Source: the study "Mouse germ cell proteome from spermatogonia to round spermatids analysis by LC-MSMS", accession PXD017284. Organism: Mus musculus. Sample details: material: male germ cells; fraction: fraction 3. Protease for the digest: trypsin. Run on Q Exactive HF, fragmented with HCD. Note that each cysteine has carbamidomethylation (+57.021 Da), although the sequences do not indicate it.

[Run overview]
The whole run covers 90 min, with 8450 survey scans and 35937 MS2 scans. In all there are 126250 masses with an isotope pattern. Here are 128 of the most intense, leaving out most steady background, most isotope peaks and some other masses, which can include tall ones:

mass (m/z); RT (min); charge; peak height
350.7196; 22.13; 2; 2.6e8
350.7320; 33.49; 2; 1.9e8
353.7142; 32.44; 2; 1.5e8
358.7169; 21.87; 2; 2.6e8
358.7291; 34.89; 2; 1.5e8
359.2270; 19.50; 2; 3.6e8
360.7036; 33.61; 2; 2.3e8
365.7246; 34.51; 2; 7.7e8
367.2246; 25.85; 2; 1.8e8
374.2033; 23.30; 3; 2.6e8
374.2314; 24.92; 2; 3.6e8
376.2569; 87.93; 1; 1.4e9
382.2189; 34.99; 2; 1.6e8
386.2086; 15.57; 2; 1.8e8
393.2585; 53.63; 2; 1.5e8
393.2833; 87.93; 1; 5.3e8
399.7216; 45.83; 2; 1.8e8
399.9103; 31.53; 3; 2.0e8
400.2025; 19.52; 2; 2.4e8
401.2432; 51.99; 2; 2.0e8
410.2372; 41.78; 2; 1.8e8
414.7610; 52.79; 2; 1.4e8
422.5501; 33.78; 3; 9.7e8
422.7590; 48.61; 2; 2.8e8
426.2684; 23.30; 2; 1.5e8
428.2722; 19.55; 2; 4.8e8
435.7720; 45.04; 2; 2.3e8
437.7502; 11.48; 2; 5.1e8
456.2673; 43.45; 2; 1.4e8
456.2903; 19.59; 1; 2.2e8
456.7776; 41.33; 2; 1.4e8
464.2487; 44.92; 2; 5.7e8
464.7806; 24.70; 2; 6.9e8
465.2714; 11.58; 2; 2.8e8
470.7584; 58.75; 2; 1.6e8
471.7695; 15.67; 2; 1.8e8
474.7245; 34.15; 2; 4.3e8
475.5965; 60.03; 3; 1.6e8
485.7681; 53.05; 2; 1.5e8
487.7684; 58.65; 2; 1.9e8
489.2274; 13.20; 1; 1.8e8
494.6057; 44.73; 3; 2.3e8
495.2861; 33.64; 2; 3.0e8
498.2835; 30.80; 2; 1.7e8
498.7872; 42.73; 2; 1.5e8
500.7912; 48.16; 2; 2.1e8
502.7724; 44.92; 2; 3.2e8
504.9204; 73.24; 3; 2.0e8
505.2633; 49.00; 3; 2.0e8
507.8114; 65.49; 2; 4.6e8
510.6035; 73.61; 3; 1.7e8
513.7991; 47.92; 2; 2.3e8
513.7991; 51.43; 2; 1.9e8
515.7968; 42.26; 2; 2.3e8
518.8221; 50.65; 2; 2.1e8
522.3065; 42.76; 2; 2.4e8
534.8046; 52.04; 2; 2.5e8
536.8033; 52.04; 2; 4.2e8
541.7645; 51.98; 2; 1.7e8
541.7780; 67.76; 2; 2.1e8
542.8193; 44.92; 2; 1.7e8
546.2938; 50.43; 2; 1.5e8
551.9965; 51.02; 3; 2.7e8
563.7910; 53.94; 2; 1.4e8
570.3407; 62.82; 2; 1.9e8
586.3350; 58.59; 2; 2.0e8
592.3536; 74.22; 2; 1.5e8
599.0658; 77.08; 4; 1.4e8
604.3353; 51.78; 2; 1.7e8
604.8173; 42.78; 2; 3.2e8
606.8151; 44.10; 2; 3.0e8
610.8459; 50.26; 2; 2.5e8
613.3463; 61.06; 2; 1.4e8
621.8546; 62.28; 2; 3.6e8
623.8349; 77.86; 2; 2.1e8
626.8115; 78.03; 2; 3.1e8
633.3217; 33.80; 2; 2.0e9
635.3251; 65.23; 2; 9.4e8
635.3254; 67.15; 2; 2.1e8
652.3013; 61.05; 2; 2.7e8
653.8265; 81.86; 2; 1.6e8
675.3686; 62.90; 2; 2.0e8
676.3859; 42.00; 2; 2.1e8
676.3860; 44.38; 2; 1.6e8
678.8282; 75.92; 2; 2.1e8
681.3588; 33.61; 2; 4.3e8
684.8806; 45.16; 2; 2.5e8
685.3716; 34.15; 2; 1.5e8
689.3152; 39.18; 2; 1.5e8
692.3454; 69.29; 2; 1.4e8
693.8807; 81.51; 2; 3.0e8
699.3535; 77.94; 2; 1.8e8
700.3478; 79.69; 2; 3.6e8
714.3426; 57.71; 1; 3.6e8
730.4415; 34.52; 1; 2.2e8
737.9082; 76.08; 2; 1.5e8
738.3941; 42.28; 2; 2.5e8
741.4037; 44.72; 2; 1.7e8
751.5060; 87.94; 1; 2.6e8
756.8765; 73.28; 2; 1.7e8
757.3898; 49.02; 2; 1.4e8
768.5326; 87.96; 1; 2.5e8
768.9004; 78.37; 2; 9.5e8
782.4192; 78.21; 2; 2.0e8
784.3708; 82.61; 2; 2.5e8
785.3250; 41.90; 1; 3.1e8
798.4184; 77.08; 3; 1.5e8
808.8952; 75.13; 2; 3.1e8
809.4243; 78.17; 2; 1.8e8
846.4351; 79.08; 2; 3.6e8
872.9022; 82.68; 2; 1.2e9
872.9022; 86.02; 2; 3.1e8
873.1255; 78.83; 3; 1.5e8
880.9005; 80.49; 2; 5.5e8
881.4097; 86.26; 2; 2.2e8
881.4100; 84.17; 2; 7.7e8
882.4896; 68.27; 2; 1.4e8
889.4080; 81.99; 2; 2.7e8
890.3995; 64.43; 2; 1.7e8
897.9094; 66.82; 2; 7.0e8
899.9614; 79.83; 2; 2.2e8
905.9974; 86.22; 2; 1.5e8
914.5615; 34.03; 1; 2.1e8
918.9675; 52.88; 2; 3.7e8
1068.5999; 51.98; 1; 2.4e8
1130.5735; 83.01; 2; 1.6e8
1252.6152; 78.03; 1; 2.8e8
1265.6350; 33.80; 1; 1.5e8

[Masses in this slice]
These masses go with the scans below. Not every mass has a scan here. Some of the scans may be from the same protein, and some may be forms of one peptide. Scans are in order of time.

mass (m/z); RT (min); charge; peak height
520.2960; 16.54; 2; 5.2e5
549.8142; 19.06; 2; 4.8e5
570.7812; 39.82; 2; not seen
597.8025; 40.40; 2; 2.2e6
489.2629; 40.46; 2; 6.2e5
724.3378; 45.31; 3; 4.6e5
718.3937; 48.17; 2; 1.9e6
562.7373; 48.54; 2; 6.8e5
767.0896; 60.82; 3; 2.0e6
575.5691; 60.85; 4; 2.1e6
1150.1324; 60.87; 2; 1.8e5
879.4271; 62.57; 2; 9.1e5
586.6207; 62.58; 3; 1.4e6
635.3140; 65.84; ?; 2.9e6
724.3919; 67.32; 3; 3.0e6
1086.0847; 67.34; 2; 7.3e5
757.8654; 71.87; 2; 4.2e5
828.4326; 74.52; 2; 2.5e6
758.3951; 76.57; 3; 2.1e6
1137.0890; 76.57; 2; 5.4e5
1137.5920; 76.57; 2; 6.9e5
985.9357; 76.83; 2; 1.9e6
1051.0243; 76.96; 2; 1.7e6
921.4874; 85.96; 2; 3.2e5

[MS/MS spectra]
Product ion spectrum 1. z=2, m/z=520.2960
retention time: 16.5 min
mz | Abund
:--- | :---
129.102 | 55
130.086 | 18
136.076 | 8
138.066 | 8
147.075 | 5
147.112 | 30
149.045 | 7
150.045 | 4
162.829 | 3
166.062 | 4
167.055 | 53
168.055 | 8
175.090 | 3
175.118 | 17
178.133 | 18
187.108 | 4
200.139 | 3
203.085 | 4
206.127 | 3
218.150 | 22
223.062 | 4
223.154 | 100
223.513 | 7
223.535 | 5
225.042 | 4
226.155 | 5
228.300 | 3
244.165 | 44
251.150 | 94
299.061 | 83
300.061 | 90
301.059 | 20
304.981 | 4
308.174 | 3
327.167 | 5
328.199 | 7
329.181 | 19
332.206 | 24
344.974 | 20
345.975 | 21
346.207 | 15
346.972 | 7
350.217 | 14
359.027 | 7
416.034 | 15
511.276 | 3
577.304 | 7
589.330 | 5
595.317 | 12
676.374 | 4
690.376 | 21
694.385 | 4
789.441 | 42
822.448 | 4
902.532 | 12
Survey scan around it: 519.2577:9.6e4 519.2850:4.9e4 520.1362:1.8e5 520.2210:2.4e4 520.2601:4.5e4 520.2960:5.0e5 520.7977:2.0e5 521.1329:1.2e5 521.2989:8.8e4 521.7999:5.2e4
Peak assignments: y1 at 147.112, y2 at 218.150, y3 at 346.207, y6 at 589.330, y7 at 690.376, y8 at 789.441, y9 at 902.532, b2 at 251.150, b3 at 350.217, b6 at 595.317, b7 at 694.385, b8 at 822.448, y1-H2O at 129.102, y1-NH3 at 130.086, y2-H2O at 200.139, y3-H2O at 328.199, y3-NH3 at 329.181, b3-H2O at 332.206, b6-H2O at 577.304, b7-H2O at 676.374, a2 at 223.154, internal SV at 187.108
Plausible peptides: {"HLVTGSVQAK": 0.99}

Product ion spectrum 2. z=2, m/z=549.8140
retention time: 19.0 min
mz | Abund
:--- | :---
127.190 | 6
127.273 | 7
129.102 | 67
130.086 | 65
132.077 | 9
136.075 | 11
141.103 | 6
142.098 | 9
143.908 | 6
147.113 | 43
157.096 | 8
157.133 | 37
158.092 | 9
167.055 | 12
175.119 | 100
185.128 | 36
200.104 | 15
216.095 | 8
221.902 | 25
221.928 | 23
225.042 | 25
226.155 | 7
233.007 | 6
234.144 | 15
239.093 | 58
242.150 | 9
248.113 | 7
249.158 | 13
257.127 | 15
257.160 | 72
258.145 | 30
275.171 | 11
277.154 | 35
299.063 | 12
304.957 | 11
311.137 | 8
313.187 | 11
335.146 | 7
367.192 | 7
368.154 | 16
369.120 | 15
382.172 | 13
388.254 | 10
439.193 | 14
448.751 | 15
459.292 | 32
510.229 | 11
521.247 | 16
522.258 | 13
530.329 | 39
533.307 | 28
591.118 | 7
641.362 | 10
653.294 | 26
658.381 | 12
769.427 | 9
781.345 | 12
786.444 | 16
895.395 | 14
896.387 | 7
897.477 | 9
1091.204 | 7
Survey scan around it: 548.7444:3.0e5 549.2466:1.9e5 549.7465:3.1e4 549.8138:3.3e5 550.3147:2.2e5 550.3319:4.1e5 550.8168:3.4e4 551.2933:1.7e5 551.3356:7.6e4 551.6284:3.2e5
Peak assignments: y1 at 147.113, y2 at 275.171, y3 at 388.254, y4 at 459.292, y5 at 530.329, y6 at 658.381, y7 at 786.444, b2 at 185.128, b3 at 313.187, y1-H2O at 129.102, y1-NH3 at 130.086, y2-H2O at 257.160, y2-NH3 at 258.145, y6-NH3 at 641.362, y8-NH3 at 897.477, a2 at 157.133
Plausible peptides: {"LAQQQAALQK": 0.99}

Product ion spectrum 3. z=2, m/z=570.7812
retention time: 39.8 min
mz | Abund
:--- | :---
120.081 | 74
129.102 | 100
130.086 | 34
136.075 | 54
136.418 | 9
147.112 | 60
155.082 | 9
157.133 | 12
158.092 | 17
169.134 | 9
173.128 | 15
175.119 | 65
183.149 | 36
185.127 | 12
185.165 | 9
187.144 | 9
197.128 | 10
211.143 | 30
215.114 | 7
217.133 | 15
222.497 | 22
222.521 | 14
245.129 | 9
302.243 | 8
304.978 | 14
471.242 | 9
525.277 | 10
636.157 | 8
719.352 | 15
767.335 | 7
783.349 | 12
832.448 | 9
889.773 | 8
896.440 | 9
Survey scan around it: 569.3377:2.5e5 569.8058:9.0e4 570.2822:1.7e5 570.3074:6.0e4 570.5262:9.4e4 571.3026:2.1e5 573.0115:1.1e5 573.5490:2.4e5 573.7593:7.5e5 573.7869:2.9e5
Peak assignments: -
Plausible peptides: no reliable match

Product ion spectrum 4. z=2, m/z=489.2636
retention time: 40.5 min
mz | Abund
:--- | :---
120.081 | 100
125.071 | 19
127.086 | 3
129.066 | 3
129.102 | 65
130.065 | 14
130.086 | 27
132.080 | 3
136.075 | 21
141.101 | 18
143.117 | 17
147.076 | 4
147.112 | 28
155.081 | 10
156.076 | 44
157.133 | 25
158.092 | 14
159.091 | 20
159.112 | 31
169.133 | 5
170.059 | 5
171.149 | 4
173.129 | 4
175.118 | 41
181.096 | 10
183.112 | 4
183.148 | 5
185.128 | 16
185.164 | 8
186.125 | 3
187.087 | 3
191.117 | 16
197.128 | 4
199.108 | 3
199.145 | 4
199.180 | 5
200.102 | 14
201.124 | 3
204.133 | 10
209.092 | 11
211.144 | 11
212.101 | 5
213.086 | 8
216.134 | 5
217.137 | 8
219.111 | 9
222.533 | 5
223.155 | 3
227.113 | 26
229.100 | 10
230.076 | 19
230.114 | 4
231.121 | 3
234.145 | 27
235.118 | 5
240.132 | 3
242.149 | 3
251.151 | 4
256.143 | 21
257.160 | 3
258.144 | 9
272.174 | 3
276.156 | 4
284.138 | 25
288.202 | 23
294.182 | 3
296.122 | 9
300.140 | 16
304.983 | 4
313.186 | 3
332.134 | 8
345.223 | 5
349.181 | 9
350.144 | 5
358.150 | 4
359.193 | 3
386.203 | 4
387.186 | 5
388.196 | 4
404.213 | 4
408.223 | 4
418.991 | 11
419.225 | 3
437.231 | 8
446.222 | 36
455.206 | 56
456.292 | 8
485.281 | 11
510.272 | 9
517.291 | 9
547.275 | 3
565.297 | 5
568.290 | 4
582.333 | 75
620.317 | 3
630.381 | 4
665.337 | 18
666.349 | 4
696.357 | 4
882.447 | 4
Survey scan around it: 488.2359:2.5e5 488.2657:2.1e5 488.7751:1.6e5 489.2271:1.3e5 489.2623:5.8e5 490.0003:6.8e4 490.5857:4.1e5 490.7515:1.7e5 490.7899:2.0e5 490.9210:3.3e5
Peak assignments: y1 at 156.076, y2 at 227.113, y3 at 358.150, y4 at 455.206, y5 at 568.290, y6 at 665.337, b2 at 185.128, b3 at 313.186, a2 at 157.133
Plausible peptides: {"LAQPLPMAH": 0.99}

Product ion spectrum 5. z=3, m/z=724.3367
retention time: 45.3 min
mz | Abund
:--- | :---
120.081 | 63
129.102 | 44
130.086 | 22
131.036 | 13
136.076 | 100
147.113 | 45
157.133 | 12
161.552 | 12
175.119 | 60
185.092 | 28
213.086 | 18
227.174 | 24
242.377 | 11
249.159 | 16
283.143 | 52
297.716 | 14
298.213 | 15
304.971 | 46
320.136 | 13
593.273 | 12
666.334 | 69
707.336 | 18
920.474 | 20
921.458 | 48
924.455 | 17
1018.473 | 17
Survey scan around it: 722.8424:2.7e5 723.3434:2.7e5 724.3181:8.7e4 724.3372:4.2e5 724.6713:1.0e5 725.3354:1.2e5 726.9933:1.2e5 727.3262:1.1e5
Peak assignments: -
Plausible peptides: no peptide assigned

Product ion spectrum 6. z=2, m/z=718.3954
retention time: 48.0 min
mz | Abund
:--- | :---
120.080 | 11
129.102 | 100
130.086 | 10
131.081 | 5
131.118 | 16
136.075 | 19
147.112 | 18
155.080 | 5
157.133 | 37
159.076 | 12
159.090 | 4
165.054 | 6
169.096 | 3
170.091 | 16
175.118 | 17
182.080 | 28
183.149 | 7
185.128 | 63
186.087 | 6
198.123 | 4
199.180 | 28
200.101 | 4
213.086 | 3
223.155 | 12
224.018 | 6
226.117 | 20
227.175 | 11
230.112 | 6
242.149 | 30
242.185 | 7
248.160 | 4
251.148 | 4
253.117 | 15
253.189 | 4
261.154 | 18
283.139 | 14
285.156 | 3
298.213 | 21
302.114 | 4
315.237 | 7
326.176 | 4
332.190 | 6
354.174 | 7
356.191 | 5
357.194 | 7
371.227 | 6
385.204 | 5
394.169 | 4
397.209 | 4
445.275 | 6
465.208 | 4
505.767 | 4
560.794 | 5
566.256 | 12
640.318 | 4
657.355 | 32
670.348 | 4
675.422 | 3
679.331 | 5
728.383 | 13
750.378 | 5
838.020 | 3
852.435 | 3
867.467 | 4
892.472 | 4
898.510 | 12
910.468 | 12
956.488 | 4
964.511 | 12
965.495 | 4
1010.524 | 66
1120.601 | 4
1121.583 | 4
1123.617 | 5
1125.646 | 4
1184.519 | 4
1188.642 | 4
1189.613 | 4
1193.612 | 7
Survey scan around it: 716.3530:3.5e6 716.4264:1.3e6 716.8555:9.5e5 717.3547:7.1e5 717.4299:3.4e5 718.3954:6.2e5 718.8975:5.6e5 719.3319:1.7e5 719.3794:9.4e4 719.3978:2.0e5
Peak assignments: y1 at 147.112, y2 at 261.154, y3 at 332.190, y4 at 445.275, y6 at 657.355, y7 at 728.383, y10 at 1010.524, y10++ at 505.767, b2 at 185.128, b3 at 298.213, y1-H2O at 129.102, y1-NH3 at 130.086, y7-NH3++ at 356.191, y11-H2O++ at 560.794, a2 at 157.133, internal QPG at 283.139, internal PGQA at 354.174, internal APDI at 397.209, internal PGQAPD at 566.256
Plausible peptides: {"ALLQPGQAPDIANK": 0.99}

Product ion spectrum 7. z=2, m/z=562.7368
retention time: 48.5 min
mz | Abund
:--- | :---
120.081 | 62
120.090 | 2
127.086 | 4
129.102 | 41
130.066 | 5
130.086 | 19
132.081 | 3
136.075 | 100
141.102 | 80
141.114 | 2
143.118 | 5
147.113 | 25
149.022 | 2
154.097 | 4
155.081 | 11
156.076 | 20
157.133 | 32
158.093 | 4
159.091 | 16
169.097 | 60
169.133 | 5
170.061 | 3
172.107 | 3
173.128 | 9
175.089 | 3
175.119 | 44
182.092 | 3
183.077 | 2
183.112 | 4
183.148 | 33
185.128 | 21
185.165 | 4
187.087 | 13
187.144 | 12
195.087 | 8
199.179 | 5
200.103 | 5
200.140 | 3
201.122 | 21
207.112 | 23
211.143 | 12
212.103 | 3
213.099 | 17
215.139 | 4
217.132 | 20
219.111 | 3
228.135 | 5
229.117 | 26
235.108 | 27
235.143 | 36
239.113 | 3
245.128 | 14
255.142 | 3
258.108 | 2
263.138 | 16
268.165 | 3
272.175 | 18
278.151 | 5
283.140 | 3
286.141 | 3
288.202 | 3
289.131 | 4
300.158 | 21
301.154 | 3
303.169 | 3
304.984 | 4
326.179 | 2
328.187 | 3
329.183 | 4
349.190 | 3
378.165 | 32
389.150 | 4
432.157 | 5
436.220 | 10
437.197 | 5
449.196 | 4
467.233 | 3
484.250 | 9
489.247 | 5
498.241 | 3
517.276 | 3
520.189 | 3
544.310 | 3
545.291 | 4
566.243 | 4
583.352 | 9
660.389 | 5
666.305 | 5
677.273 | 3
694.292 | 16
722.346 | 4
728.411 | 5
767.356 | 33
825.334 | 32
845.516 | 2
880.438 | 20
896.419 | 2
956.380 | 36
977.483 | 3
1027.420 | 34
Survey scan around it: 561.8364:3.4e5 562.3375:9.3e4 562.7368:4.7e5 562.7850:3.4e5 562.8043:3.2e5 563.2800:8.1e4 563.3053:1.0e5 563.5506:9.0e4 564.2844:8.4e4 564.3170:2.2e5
Peak assignments: y1 at 175.119, y3 at 437.197, y4 at 566.243, y5 at 694.292, y6 at 825.334, y7 at 956.380, y8 at 1027.420, b2 at 169.097, y1-NH3 at 158.093, y2-NH3 at 289.131, y5-NH3 at 677.273, a2 at 141.102, internal MQE at 389.150, internal MMQE at 520.189
Plausible peptides: {"PAMMQEMMR": 0.99}

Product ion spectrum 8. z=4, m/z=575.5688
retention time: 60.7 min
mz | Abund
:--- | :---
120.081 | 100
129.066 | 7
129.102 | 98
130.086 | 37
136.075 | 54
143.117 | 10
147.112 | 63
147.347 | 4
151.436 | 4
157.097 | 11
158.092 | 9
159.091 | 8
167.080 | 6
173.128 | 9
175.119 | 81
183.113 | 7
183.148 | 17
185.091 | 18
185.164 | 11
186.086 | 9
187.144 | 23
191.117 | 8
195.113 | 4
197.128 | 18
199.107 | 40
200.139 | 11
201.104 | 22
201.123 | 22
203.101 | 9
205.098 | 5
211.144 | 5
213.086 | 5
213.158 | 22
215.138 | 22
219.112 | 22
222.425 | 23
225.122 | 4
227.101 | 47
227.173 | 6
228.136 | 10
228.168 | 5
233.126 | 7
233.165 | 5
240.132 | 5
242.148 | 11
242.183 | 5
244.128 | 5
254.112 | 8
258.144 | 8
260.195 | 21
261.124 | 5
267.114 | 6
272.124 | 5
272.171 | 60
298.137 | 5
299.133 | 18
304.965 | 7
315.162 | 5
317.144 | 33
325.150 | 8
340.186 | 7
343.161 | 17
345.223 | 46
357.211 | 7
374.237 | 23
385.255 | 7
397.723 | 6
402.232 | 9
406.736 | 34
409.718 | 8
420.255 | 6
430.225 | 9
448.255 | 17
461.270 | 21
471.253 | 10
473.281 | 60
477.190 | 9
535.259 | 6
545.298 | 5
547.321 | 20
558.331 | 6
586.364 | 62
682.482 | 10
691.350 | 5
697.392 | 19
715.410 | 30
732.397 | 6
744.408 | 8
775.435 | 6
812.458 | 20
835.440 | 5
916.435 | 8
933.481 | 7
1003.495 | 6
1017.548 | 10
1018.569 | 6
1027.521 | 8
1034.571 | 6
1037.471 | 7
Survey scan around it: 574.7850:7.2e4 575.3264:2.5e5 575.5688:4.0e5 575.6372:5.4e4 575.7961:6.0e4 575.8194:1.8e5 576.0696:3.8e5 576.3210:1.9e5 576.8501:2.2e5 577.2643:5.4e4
Peak assignments: y1 at 175.119, y3 at 345.223, y4 at 473.281, y5 at 586.364, y6 at 715.410, y7 at 812.458, y7++ at 406.736, b4 at 448.255, b5 at 547.321, b7 at 775.435, b9 at 1017.548, b14++ at 744.408, y1-NH3 at 158.092, y6-H2O at 697.392, y7-H2O++ at 397.723, internal PSS-H2O at 254.112, internal PSS at 272.124, internal APE at 298.137, internal PEL at 340.186, internal PSSA at 343.161, Y immonium at 136.075
Plausible peptides: {"KYGVVLDEIKPSSAPELQAVR": 0.99}

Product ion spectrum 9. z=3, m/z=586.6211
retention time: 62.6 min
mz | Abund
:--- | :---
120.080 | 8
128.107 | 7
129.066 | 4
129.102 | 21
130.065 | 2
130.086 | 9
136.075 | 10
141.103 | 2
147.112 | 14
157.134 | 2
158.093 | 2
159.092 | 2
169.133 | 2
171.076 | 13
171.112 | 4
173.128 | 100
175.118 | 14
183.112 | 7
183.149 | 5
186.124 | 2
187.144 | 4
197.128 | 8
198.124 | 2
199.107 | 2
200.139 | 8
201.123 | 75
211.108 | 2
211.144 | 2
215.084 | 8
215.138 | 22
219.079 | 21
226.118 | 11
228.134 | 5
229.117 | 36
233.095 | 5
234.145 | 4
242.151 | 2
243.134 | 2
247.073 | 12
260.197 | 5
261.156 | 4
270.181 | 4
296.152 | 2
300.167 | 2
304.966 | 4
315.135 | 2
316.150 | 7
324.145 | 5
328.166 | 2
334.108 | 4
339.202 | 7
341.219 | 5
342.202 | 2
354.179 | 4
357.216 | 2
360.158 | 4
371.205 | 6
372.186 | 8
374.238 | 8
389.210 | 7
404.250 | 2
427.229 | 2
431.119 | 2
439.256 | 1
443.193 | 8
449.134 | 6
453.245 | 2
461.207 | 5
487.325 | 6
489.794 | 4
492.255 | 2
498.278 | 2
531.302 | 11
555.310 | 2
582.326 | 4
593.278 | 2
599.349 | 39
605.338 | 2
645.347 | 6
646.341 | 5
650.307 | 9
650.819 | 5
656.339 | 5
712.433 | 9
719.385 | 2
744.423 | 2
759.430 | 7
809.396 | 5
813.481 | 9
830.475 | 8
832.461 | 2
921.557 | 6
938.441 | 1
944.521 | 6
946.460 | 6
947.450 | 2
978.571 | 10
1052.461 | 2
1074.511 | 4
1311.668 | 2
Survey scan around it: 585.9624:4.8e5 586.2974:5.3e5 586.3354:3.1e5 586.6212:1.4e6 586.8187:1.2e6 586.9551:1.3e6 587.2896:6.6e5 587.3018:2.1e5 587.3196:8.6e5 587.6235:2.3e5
Peak assignments: y1 at 147.112, y2 at 260.197, y3 at 374.238, y4 at 487.325, y8 at 921.557, y9 at 978.571, y9++ at 489.794, y10++ at 555.310, y12 at 1311.668, y12++ at 656.339, b2 at 201.123, b3 at 316.150, y1-H2O at 129.102, y1-NH3 at 130.086, y3-NH3 at 357.216, b2-H2O at 183.112, a2 at 173.128, internal DMS at 334.108, internal IIN at 341.219, internal DMSD at 449.134
Plausible peptides: {"TVDMSDMGPSHIINIK": 0.99}

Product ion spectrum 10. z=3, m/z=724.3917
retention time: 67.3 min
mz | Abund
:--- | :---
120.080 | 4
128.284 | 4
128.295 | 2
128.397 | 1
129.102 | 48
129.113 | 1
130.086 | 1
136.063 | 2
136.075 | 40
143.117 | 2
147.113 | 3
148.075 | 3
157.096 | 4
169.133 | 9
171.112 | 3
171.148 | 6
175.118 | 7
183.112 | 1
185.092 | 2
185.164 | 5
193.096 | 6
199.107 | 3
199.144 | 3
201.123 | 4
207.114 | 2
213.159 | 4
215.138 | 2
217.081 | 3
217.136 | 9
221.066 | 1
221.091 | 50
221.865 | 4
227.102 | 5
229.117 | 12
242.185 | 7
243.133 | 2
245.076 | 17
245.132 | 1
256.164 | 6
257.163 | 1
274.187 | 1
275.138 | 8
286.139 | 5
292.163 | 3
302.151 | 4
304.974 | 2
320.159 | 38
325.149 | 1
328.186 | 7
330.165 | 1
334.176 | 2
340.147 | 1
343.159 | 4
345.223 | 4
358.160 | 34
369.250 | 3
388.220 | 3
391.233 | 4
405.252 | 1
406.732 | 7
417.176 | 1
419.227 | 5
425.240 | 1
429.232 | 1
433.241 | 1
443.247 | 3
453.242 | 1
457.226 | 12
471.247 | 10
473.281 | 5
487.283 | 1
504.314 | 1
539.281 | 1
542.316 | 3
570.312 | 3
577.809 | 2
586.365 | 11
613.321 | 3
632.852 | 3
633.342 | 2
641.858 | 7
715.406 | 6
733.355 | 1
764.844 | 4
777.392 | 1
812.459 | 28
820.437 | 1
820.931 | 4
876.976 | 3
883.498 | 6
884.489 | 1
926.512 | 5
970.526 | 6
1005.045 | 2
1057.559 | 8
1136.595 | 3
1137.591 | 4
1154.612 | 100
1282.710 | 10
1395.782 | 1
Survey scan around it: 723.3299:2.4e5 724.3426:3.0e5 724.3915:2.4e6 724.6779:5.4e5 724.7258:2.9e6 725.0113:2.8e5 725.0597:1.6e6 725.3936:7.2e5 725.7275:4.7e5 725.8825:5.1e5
Compared with scan 8, the neutral mass is about 128.09 Da lighter. The peaks in common include scan 8's y1, y3, y4, y5, y6, y7 and y7++. Moved by the same mass: scan 8's b4 to 320.159 (b3 here), b5 to 419.227 (b4 here).
Peak assignments: y1 at 175.118, y2 at 274.187, y3 at 345.223, y4 at 473.281, y5 at 586.365, y6 at 715.406, y7 at 812.459, y7++ at 406.732, y8 at 883.498, y9 at 970.526, y10 at 1057.559, y11 at 1154.612, y11++ at 577.809, y12 at 1282.710, y12++ at 641.858, y13 at 1395.782, y15++ at 820.437, y16++ at 876.976, y17++ at 926.512, b2 at 221.091, b3 at 320.159, b4 at 419.227, y2-NH3 at 257.163, y11-H2O at 1136.595, y11-NH3 at 1137.591, y12-H2O++ at 632.852, y12-NH3++ at 633.342, b3-H2O at 302.151, a2 at 193.096, a3 at 292.163, a4 at 391.233, internal GV-CO at 129.102, internal AV-CO at 143.117, internal GV at 157.096, internal AV at 171.112, internal VV-CO at 171.148, internal PS at 185.092, internal VL-CO at 185.164, internal PE-CO at 199.107, internal VV at 199.144, internal LD-CO at 201.123, internal VL at 213.159, internal EI-CO at 215.138, internal DE-CO at 217.081, internal PE at 227.102, internal LD at 229.117, internal IK at 242.185, internal EI at 243.133, internal DE at 245.076, internal GVV at 256.164, internal VLD at 328.186, internal LDE-H2O at 340.147, internal PSSA at 343.159, internal LDE at 358.160, internal GVVL at 369.250, internal VLDE at 457.226, internal LDEI at 471.247, internal PELQA at 539.281, R immonium at 129.113, Y immonium at 136.075
Plausible peptides: {"YGVVLDEIKPSSAPELQAVR": 0.99}

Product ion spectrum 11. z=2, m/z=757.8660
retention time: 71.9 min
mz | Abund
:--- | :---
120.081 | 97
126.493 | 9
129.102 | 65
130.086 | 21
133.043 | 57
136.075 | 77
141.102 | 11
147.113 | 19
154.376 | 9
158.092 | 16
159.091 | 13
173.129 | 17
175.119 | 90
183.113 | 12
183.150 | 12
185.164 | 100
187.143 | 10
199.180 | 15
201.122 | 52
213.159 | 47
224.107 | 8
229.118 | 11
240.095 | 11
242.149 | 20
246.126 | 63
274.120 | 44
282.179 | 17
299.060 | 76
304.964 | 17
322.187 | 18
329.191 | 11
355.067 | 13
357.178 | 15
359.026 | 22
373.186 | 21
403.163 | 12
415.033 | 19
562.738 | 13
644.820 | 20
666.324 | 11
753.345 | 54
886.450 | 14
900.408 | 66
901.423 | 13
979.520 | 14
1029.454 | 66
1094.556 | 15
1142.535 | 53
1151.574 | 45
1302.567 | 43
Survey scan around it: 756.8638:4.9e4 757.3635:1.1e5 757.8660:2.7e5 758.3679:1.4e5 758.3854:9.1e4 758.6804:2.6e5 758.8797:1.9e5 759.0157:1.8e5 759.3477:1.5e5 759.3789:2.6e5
Peak assignments: y1 at 175.119, y2 at 322.187, y5 at 666.324, y6 at 753.345, y7 at 900.408, y8 at 1029.454, y9 at 1142.535, y10 at 1302.567, b2 at 213.159, b3 at 373.186, y1-NH3 at 158.092, a2 at 185.164, internal IC-CO at 246.126, internal IC at 274.120, internal CLE at 403.163, F immonium at 120.081, C(cam) immonium at 133.043
Plausible peptides: {"VICLEFSSQEFR": 0.99}

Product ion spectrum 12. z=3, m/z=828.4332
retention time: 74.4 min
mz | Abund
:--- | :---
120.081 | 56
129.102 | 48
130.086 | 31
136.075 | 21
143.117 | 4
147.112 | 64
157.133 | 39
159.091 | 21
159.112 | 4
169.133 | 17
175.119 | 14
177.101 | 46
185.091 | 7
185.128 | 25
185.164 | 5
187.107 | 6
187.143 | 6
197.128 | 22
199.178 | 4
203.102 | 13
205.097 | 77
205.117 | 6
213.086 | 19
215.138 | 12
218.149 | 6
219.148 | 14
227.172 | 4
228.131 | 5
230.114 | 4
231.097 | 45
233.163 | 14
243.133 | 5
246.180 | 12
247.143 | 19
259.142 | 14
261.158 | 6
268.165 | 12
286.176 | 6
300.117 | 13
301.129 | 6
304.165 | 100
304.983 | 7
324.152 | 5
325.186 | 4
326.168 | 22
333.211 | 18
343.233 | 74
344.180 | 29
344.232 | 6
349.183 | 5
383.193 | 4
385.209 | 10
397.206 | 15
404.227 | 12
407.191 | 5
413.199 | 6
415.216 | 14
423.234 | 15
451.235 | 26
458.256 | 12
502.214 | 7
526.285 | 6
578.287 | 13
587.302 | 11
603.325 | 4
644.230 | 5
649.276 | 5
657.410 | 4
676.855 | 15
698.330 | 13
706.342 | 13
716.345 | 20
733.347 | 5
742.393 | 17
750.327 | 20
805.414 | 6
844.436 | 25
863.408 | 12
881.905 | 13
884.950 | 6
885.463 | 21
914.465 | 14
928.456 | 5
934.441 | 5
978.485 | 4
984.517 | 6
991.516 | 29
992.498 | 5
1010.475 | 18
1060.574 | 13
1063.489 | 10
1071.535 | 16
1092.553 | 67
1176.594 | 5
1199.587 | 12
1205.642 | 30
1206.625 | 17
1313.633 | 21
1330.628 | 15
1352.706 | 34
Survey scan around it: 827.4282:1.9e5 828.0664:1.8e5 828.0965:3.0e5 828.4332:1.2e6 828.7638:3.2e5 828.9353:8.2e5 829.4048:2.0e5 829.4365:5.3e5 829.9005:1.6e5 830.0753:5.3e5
Peak assignments: y1 at 147.112, y2 at 246.180, y3 at 333.211, y9 at 984.517, y10 at 1071.535, y11 at 1199.587, y12 at 1330.628, y16++ at 884.950, y17++ at 928.456, b2 at 185.128, b3 at 286.176, b4 at 415.216, y1-H2O at 129.102, y1-NH3 at 130.086, y4-NH3++ at 215.138, y7-H2O at 742.393, b3-H2O at 268.165, b4-H2O at 397.206, b19-NH3++ at 1010.475, a2 at 157.133, internal SPD at 300.117, internal PDI at 326.168, internal ITE at 344.180, internal SPDI at 413.199
Plausible peptides: {"AITELVSPDIIMQSHSENAISVK as its M+1 isotope": 0.99}

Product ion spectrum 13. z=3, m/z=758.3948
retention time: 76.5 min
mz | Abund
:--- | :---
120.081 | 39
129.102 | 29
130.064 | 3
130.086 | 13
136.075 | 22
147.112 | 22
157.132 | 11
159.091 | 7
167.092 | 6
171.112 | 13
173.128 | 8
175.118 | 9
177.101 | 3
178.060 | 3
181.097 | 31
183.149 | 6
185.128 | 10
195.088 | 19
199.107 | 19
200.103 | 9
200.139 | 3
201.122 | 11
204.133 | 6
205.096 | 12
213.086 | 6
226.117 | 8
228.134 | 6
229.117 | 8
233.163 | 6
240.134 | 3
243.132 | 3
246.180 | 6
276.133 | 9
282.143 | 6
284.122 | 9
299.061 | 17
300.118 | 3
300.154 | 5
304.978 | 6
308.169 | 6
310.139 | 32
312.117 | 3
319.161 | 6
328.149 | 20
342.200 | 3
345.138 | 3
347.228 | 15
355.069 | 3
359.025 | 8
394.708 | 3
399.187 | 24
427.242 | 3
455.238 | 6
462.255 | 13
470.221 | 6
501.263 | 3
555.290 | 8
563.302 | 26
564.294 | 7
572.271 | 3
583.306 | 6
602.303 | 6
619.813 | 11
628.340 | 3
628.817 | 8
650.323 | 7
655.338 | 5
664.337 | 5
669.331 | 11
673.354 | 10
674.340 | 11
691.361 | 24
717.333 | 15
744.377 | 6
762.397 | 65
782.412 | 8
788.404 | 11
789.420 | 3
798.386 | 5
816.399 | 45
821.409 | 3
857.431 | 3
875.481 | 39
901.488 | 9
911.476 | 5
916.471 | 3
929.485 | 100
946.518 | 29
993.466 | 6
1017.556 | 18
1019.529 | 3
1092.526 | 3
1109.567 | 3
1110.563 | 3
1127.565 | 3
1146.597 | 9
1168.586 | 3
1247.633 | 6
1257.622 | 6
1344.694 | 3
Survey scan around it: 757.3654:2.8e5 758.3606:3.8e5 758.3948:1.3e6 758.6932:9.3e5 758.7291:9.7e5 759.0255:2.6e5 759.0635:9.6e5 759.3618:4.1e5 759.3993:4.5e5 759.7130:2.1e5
Peak assignments: y1 at 147.112, y2 at 246.180, y3 at 347.228, y4 at 462.255, y5 at 563.302, y6 at 691.361, y7 at 762.397, y8 at 875.481, y9 at 946.518, y10 at 1017.556, y11 at 1146.597, y12 at 1247.633, y13 at 1344.694, b4 at 455.238, b5 at 602.303, b6 at 717.333, b7 at 816.399, b8 at 929.485, b10++ at 564.294, b11++ at 628.817, b12++ at 664.337, y1-H2O at 129.102, y1-NH3 at 130.086, y6-H2O at 673.354, y6-NH3 at 674.340, b7-H2O at 798.386, b8-H2O at 911.476, b10-H2O at 1109.567, b10-H2O++ at 555.290, b11-H2O++ at 619.813, b12-H2O++ at 655.338, a2 at 233.163, a4 at 427.242, a7 at 788.404, a8 at 901.488, internal AL-CO at 157.132, internal GH-CO at 167.092, internal LG at 171.112, internal TV-CO at 173.128, internal PT-H2O at 181.097, internal AL at 185.128, internal GH at 195.088, internal PT at 199.107, internal AQ at 200.103, internal TV at 201.122, internal LGH at 308.169, internal PTE-H2O at 310.139, internal PTE at 328.149, internal QTD at 345.138, internal PTEA at 399.187, internal PTEAA at 470.221, internal PTEAAL at 583.306, F immonium at 120.081, b10-H2O M+1 at 1110.563
Plausible peptides: {"FLGHFDVLPTEAALAQTDTVK": 0.99}

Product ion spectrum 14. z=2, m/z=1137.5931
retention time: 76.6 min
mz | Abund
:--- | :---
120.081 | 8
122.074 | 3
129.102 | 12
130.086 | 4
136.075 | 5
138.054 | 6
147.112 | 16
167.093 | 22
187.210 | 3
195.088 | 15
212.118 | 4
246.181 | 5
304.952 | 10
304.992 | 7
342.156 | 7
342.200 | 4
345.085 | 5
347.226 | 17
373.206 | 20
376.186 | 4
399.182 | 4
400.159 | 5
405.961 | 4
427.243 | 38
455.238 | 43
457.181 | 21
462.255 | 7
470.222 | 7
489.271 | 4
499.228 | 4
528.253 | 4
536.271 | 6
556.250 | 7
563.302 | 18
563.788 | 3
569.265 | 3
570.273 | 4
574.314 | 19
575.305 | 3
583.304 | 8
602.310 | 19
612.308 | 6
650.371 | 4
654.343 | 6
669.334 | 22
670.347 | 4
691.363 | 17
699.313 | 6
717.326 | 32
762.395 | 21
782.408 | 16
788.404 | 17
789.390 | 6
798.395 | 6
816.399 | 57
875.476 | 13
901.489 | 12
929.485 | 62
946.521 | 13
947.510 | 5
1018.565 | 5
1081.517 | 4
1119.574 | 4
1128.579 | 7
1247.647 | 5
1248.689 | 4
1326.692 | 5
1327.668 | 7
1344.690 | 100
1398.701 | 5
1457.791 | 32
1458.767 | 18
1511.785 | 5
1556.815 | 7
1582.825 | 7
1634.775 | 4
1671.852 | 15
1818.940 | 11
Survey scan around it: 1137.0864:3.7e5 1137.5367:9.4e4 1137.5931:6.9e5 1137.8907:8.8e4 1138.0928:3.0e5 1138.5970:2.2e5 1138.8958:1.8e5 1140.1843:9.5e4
Peak assignments: y1 at 147.112, y2 at 246.181, y3 at 347.226, y4 at 462.255, y5 at 563.302, y6 at 691.363, y7 at 762.395, y8 at 875.476, y9 at 946.521, y12 at 1247.647, y13 at 1344.690, y14 at 1457.791, y16 at 1671.852, y17 at 1818.940, b4 at 455.238, b5 at 602.310, b6 at 717.326, b7 at 816.399, b8 at 929.485, b12 at 1327.668, b13 at 1398.701, b14 at 1511.785, b15 at 1582.825, y1-H2O at 129.102, y1-NH3 at 130.086, y13-H2O at 1326.692, b6-H2O at 699.313, b7-H2O at 798.395, a4 at 427.243, a5 at 574.314, a7 at 788.404, a8 at 901.489, prec-NH3++ at 1128.579, internal GH-CO at 167.093, internal GH at 195.088, internal GHF at 342.156, internal HFD at 400.159, internal GHFD at 457.181, internal PTEAA at 470.222, internal HFDV at 499.228, internal PTEAAL at 583.304, F immonium at 120.081
Plausible peptides: {"FLGHFDVLPTEAALAQTDTVK as its M+1 isotope": 0.99}

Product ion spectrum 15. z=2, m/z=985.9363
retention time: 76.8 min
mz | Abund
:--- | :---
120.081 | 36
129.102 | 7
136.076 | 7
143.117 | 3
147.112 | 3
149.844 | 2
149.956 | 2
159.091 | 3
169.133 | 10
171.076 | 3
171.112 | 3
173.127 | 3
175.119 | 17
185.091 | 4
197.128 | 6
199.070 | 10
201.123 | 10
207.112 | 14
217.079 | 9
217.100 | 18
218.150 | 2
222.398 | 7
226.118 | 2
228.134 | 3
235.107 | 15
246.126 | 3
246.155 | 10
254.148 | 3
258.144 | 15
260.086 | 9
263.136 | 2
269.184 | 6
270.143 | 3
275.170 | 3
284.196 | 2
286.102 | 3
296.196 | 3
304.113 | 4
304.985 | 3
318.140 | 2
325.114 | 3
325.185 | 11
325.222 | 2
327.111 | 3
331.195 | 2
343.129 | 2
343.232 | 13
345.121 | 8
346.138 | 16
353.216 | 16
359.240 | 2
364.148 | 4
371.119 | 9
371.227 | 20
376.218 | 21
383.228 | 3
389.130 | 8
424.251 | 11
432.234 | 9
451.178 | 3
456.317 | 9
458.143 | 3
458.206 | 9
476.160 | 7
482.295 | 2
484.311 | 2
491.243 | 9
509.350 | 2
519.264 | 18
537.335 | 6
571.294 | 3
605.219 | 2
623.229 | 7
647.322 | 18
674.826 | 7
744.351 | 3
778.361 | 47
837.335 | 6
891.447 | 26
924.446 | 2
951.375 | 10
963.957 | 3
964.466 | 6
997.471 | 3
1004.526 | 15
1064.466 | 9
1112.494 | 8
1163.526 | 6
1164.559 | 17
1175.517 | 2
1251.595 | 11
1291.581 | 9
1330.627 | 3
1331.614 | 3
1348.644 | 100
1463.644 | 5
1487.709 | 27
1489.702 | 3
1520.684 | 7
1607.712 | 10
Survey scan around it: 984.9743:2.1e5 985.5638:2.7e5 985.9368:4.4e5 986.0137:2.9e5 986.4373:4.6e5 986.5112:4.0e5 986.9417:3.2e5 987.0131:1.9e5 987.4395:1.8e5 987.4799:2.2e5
Peak assignments: y1 at 175.119, y2 at 246.155, y3 at 432.234, y4 at 519.264, y5 at 647.322, y6 at 778.361, y7 at 891.447, y8 at 1004.526, y9 at 1164.559, y10 at 1251.595, y11 at 1348.644, y11++ at 674.826, y13 at 1520.684, y14 at 1607.712, b2 at 235.107, b3 at 364.148, b4 at 451.178, b6 at 623.229, y11-H2O at 1330.627, y11-NH3 at 1331.614, b2-H2O at 217.100, b3-H2O at 346.138, b6-H2O at 605.219, a2 at 207.112, internal PS at 185.091, internal SE-H2O at 199.070, internal SE at 217.079, internal SGD at 260.086, internal SES-H2O at 286.102, internal SES at 304.113, internal PSC-H2O at 327.111, internal PSC at 345.121, internal ESGD at 389.130, internal PSCL at 458.206, F immonium at 120.081, W immonium at 159.091
Plausible peptides: {"FSESGDPSCLIMQSWAR": 0.99}

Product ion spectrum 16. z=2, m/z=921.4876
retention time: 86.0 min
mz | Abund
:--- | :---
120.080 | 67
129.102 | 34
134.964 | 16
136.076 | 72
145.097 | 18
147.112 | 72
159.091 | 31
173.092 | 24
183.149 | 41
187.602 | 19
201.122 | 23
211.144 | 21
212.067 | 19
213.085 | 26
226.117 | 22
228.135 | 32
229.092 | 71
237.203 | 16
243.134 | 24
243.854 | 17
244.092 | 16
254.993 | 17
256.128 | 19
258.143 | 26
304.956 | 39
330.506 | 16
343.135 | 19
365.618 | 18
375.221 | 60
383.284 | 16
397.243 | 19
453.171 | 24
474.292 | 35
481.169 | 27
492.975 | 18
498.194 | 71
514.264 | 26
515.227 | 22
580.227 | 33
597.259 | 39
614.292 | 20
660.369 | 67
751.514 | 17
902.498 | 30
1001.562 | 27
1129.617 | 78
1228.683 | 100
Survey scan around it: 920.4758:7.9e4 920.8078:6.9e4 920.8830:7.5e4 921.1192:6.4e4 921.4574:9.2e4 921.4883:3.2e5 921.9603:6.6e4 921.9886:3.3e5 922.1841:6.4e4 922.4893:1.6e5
Peak assignments: y1 at 147.112, y3 at 375.221, y4 at 474.292, y5 at 660.369, y7 at 902.498, y8 at 1001.562, y9 at 1129.617, y10 at 1228.683, b2 at 173.092, b5 at 515.227, b6 at 614.292, y1-H2O at 129.102, y2-H2O at 258.143, b5-NH3 at 498.194, b6-NH3 at 597.259, a2 at 145.097, internal VQ at 228.135, internal NN at 229.092, internal IE at 243.134, internal NNN at 343.135, internal EWVV at 514.264, W immonium at 159.091
Plausible peptides: {"TANNNVVQVIEWVVEK": 0.99}

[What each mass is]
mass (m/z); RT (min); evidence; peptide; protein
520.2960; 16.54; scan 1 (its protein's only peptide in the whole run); HLVTGSVQAK; Vcpkmt (rests on one peptide)
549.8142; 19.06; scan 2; LAQQQAALQK; Acbd3
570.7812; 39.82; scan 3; unlabelled; -
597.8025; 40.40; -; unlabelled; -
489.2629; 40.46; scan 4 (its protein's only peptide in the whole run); LAQPLPMAH; Maea (rests on one peptide)
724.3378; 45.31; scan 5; unlabelled; -
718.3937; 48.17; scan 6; ALLQPGQAPDIANK; Ssh2
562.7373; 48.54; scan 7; PAMMQEMMR; Ubqln1 (or a close relative)
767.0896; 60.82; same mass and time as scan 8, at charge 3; KYGVVLDEIKPSSAPELQAVR; Cope
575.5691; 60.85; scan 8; KYGVVLDEIKPSSAPELQAVR; Cope
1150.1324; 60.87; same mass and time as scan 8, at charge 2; KYGVVLDEIKPSSAPELQAVR; Cope
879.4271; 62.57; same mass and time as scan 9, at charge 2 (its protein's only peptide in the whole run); TVDMSDMGPSHIINIK; Polr3d (rests on one peptide)
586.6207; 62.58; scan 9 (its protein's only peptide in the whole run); TVDMSDMGPSHIINIK; Polr3d (rests on one peptide)
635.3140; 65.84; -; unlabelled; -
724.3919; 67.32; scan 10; YGVVLDEIKPSSAPELQAVR; Cope
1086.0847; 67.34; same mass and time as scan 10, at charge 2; YGVVLDEIKPSSAPELQAVR; Cope
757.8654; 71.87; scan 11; VICLEFSSQEFR; Ssh2
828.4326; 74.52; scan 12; AITELVSPDIIMQSHSENAISVK as its M+1 isotope; Ssh2
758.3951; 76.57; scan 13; FLGHFDVLPTEAALAQTDTVK; Mtbp
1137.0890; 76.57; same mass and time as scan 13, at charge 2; FLGHFDVLPTEAALAQTDTVK; Mtbp
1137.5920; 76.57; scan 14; FLGHFDVLPTEAALAQTDTVK as its M+1 isotope; Mtbp
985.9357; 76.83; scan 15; FSESGDPSCLIMQSWAR; Sart3
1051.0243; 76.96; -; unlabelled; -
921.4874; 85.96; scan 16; TANNNVVQVIEWVVEK; Mtbp

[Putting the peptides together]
- Scans 6, 11 and 12: 3 peptides of Protein phosphatase Slingshot homolog 2 (Ssh2, Q5SW75). These scans cover residues 527-538, 575-588 and 728-750 of its 1423 residues.
- Scans 8 and 10: 2 peptides of Coatomer subunit epsilon (Cope, O89079). These scans cover residues 65-85 of its 308 residues.
- Scans 13, 14 and 16: 2 peptides of Mdm2-binding protein (Mtbp, Q8BJS8). These scans cover residues 504-524 and 875-890 of its 894 residues.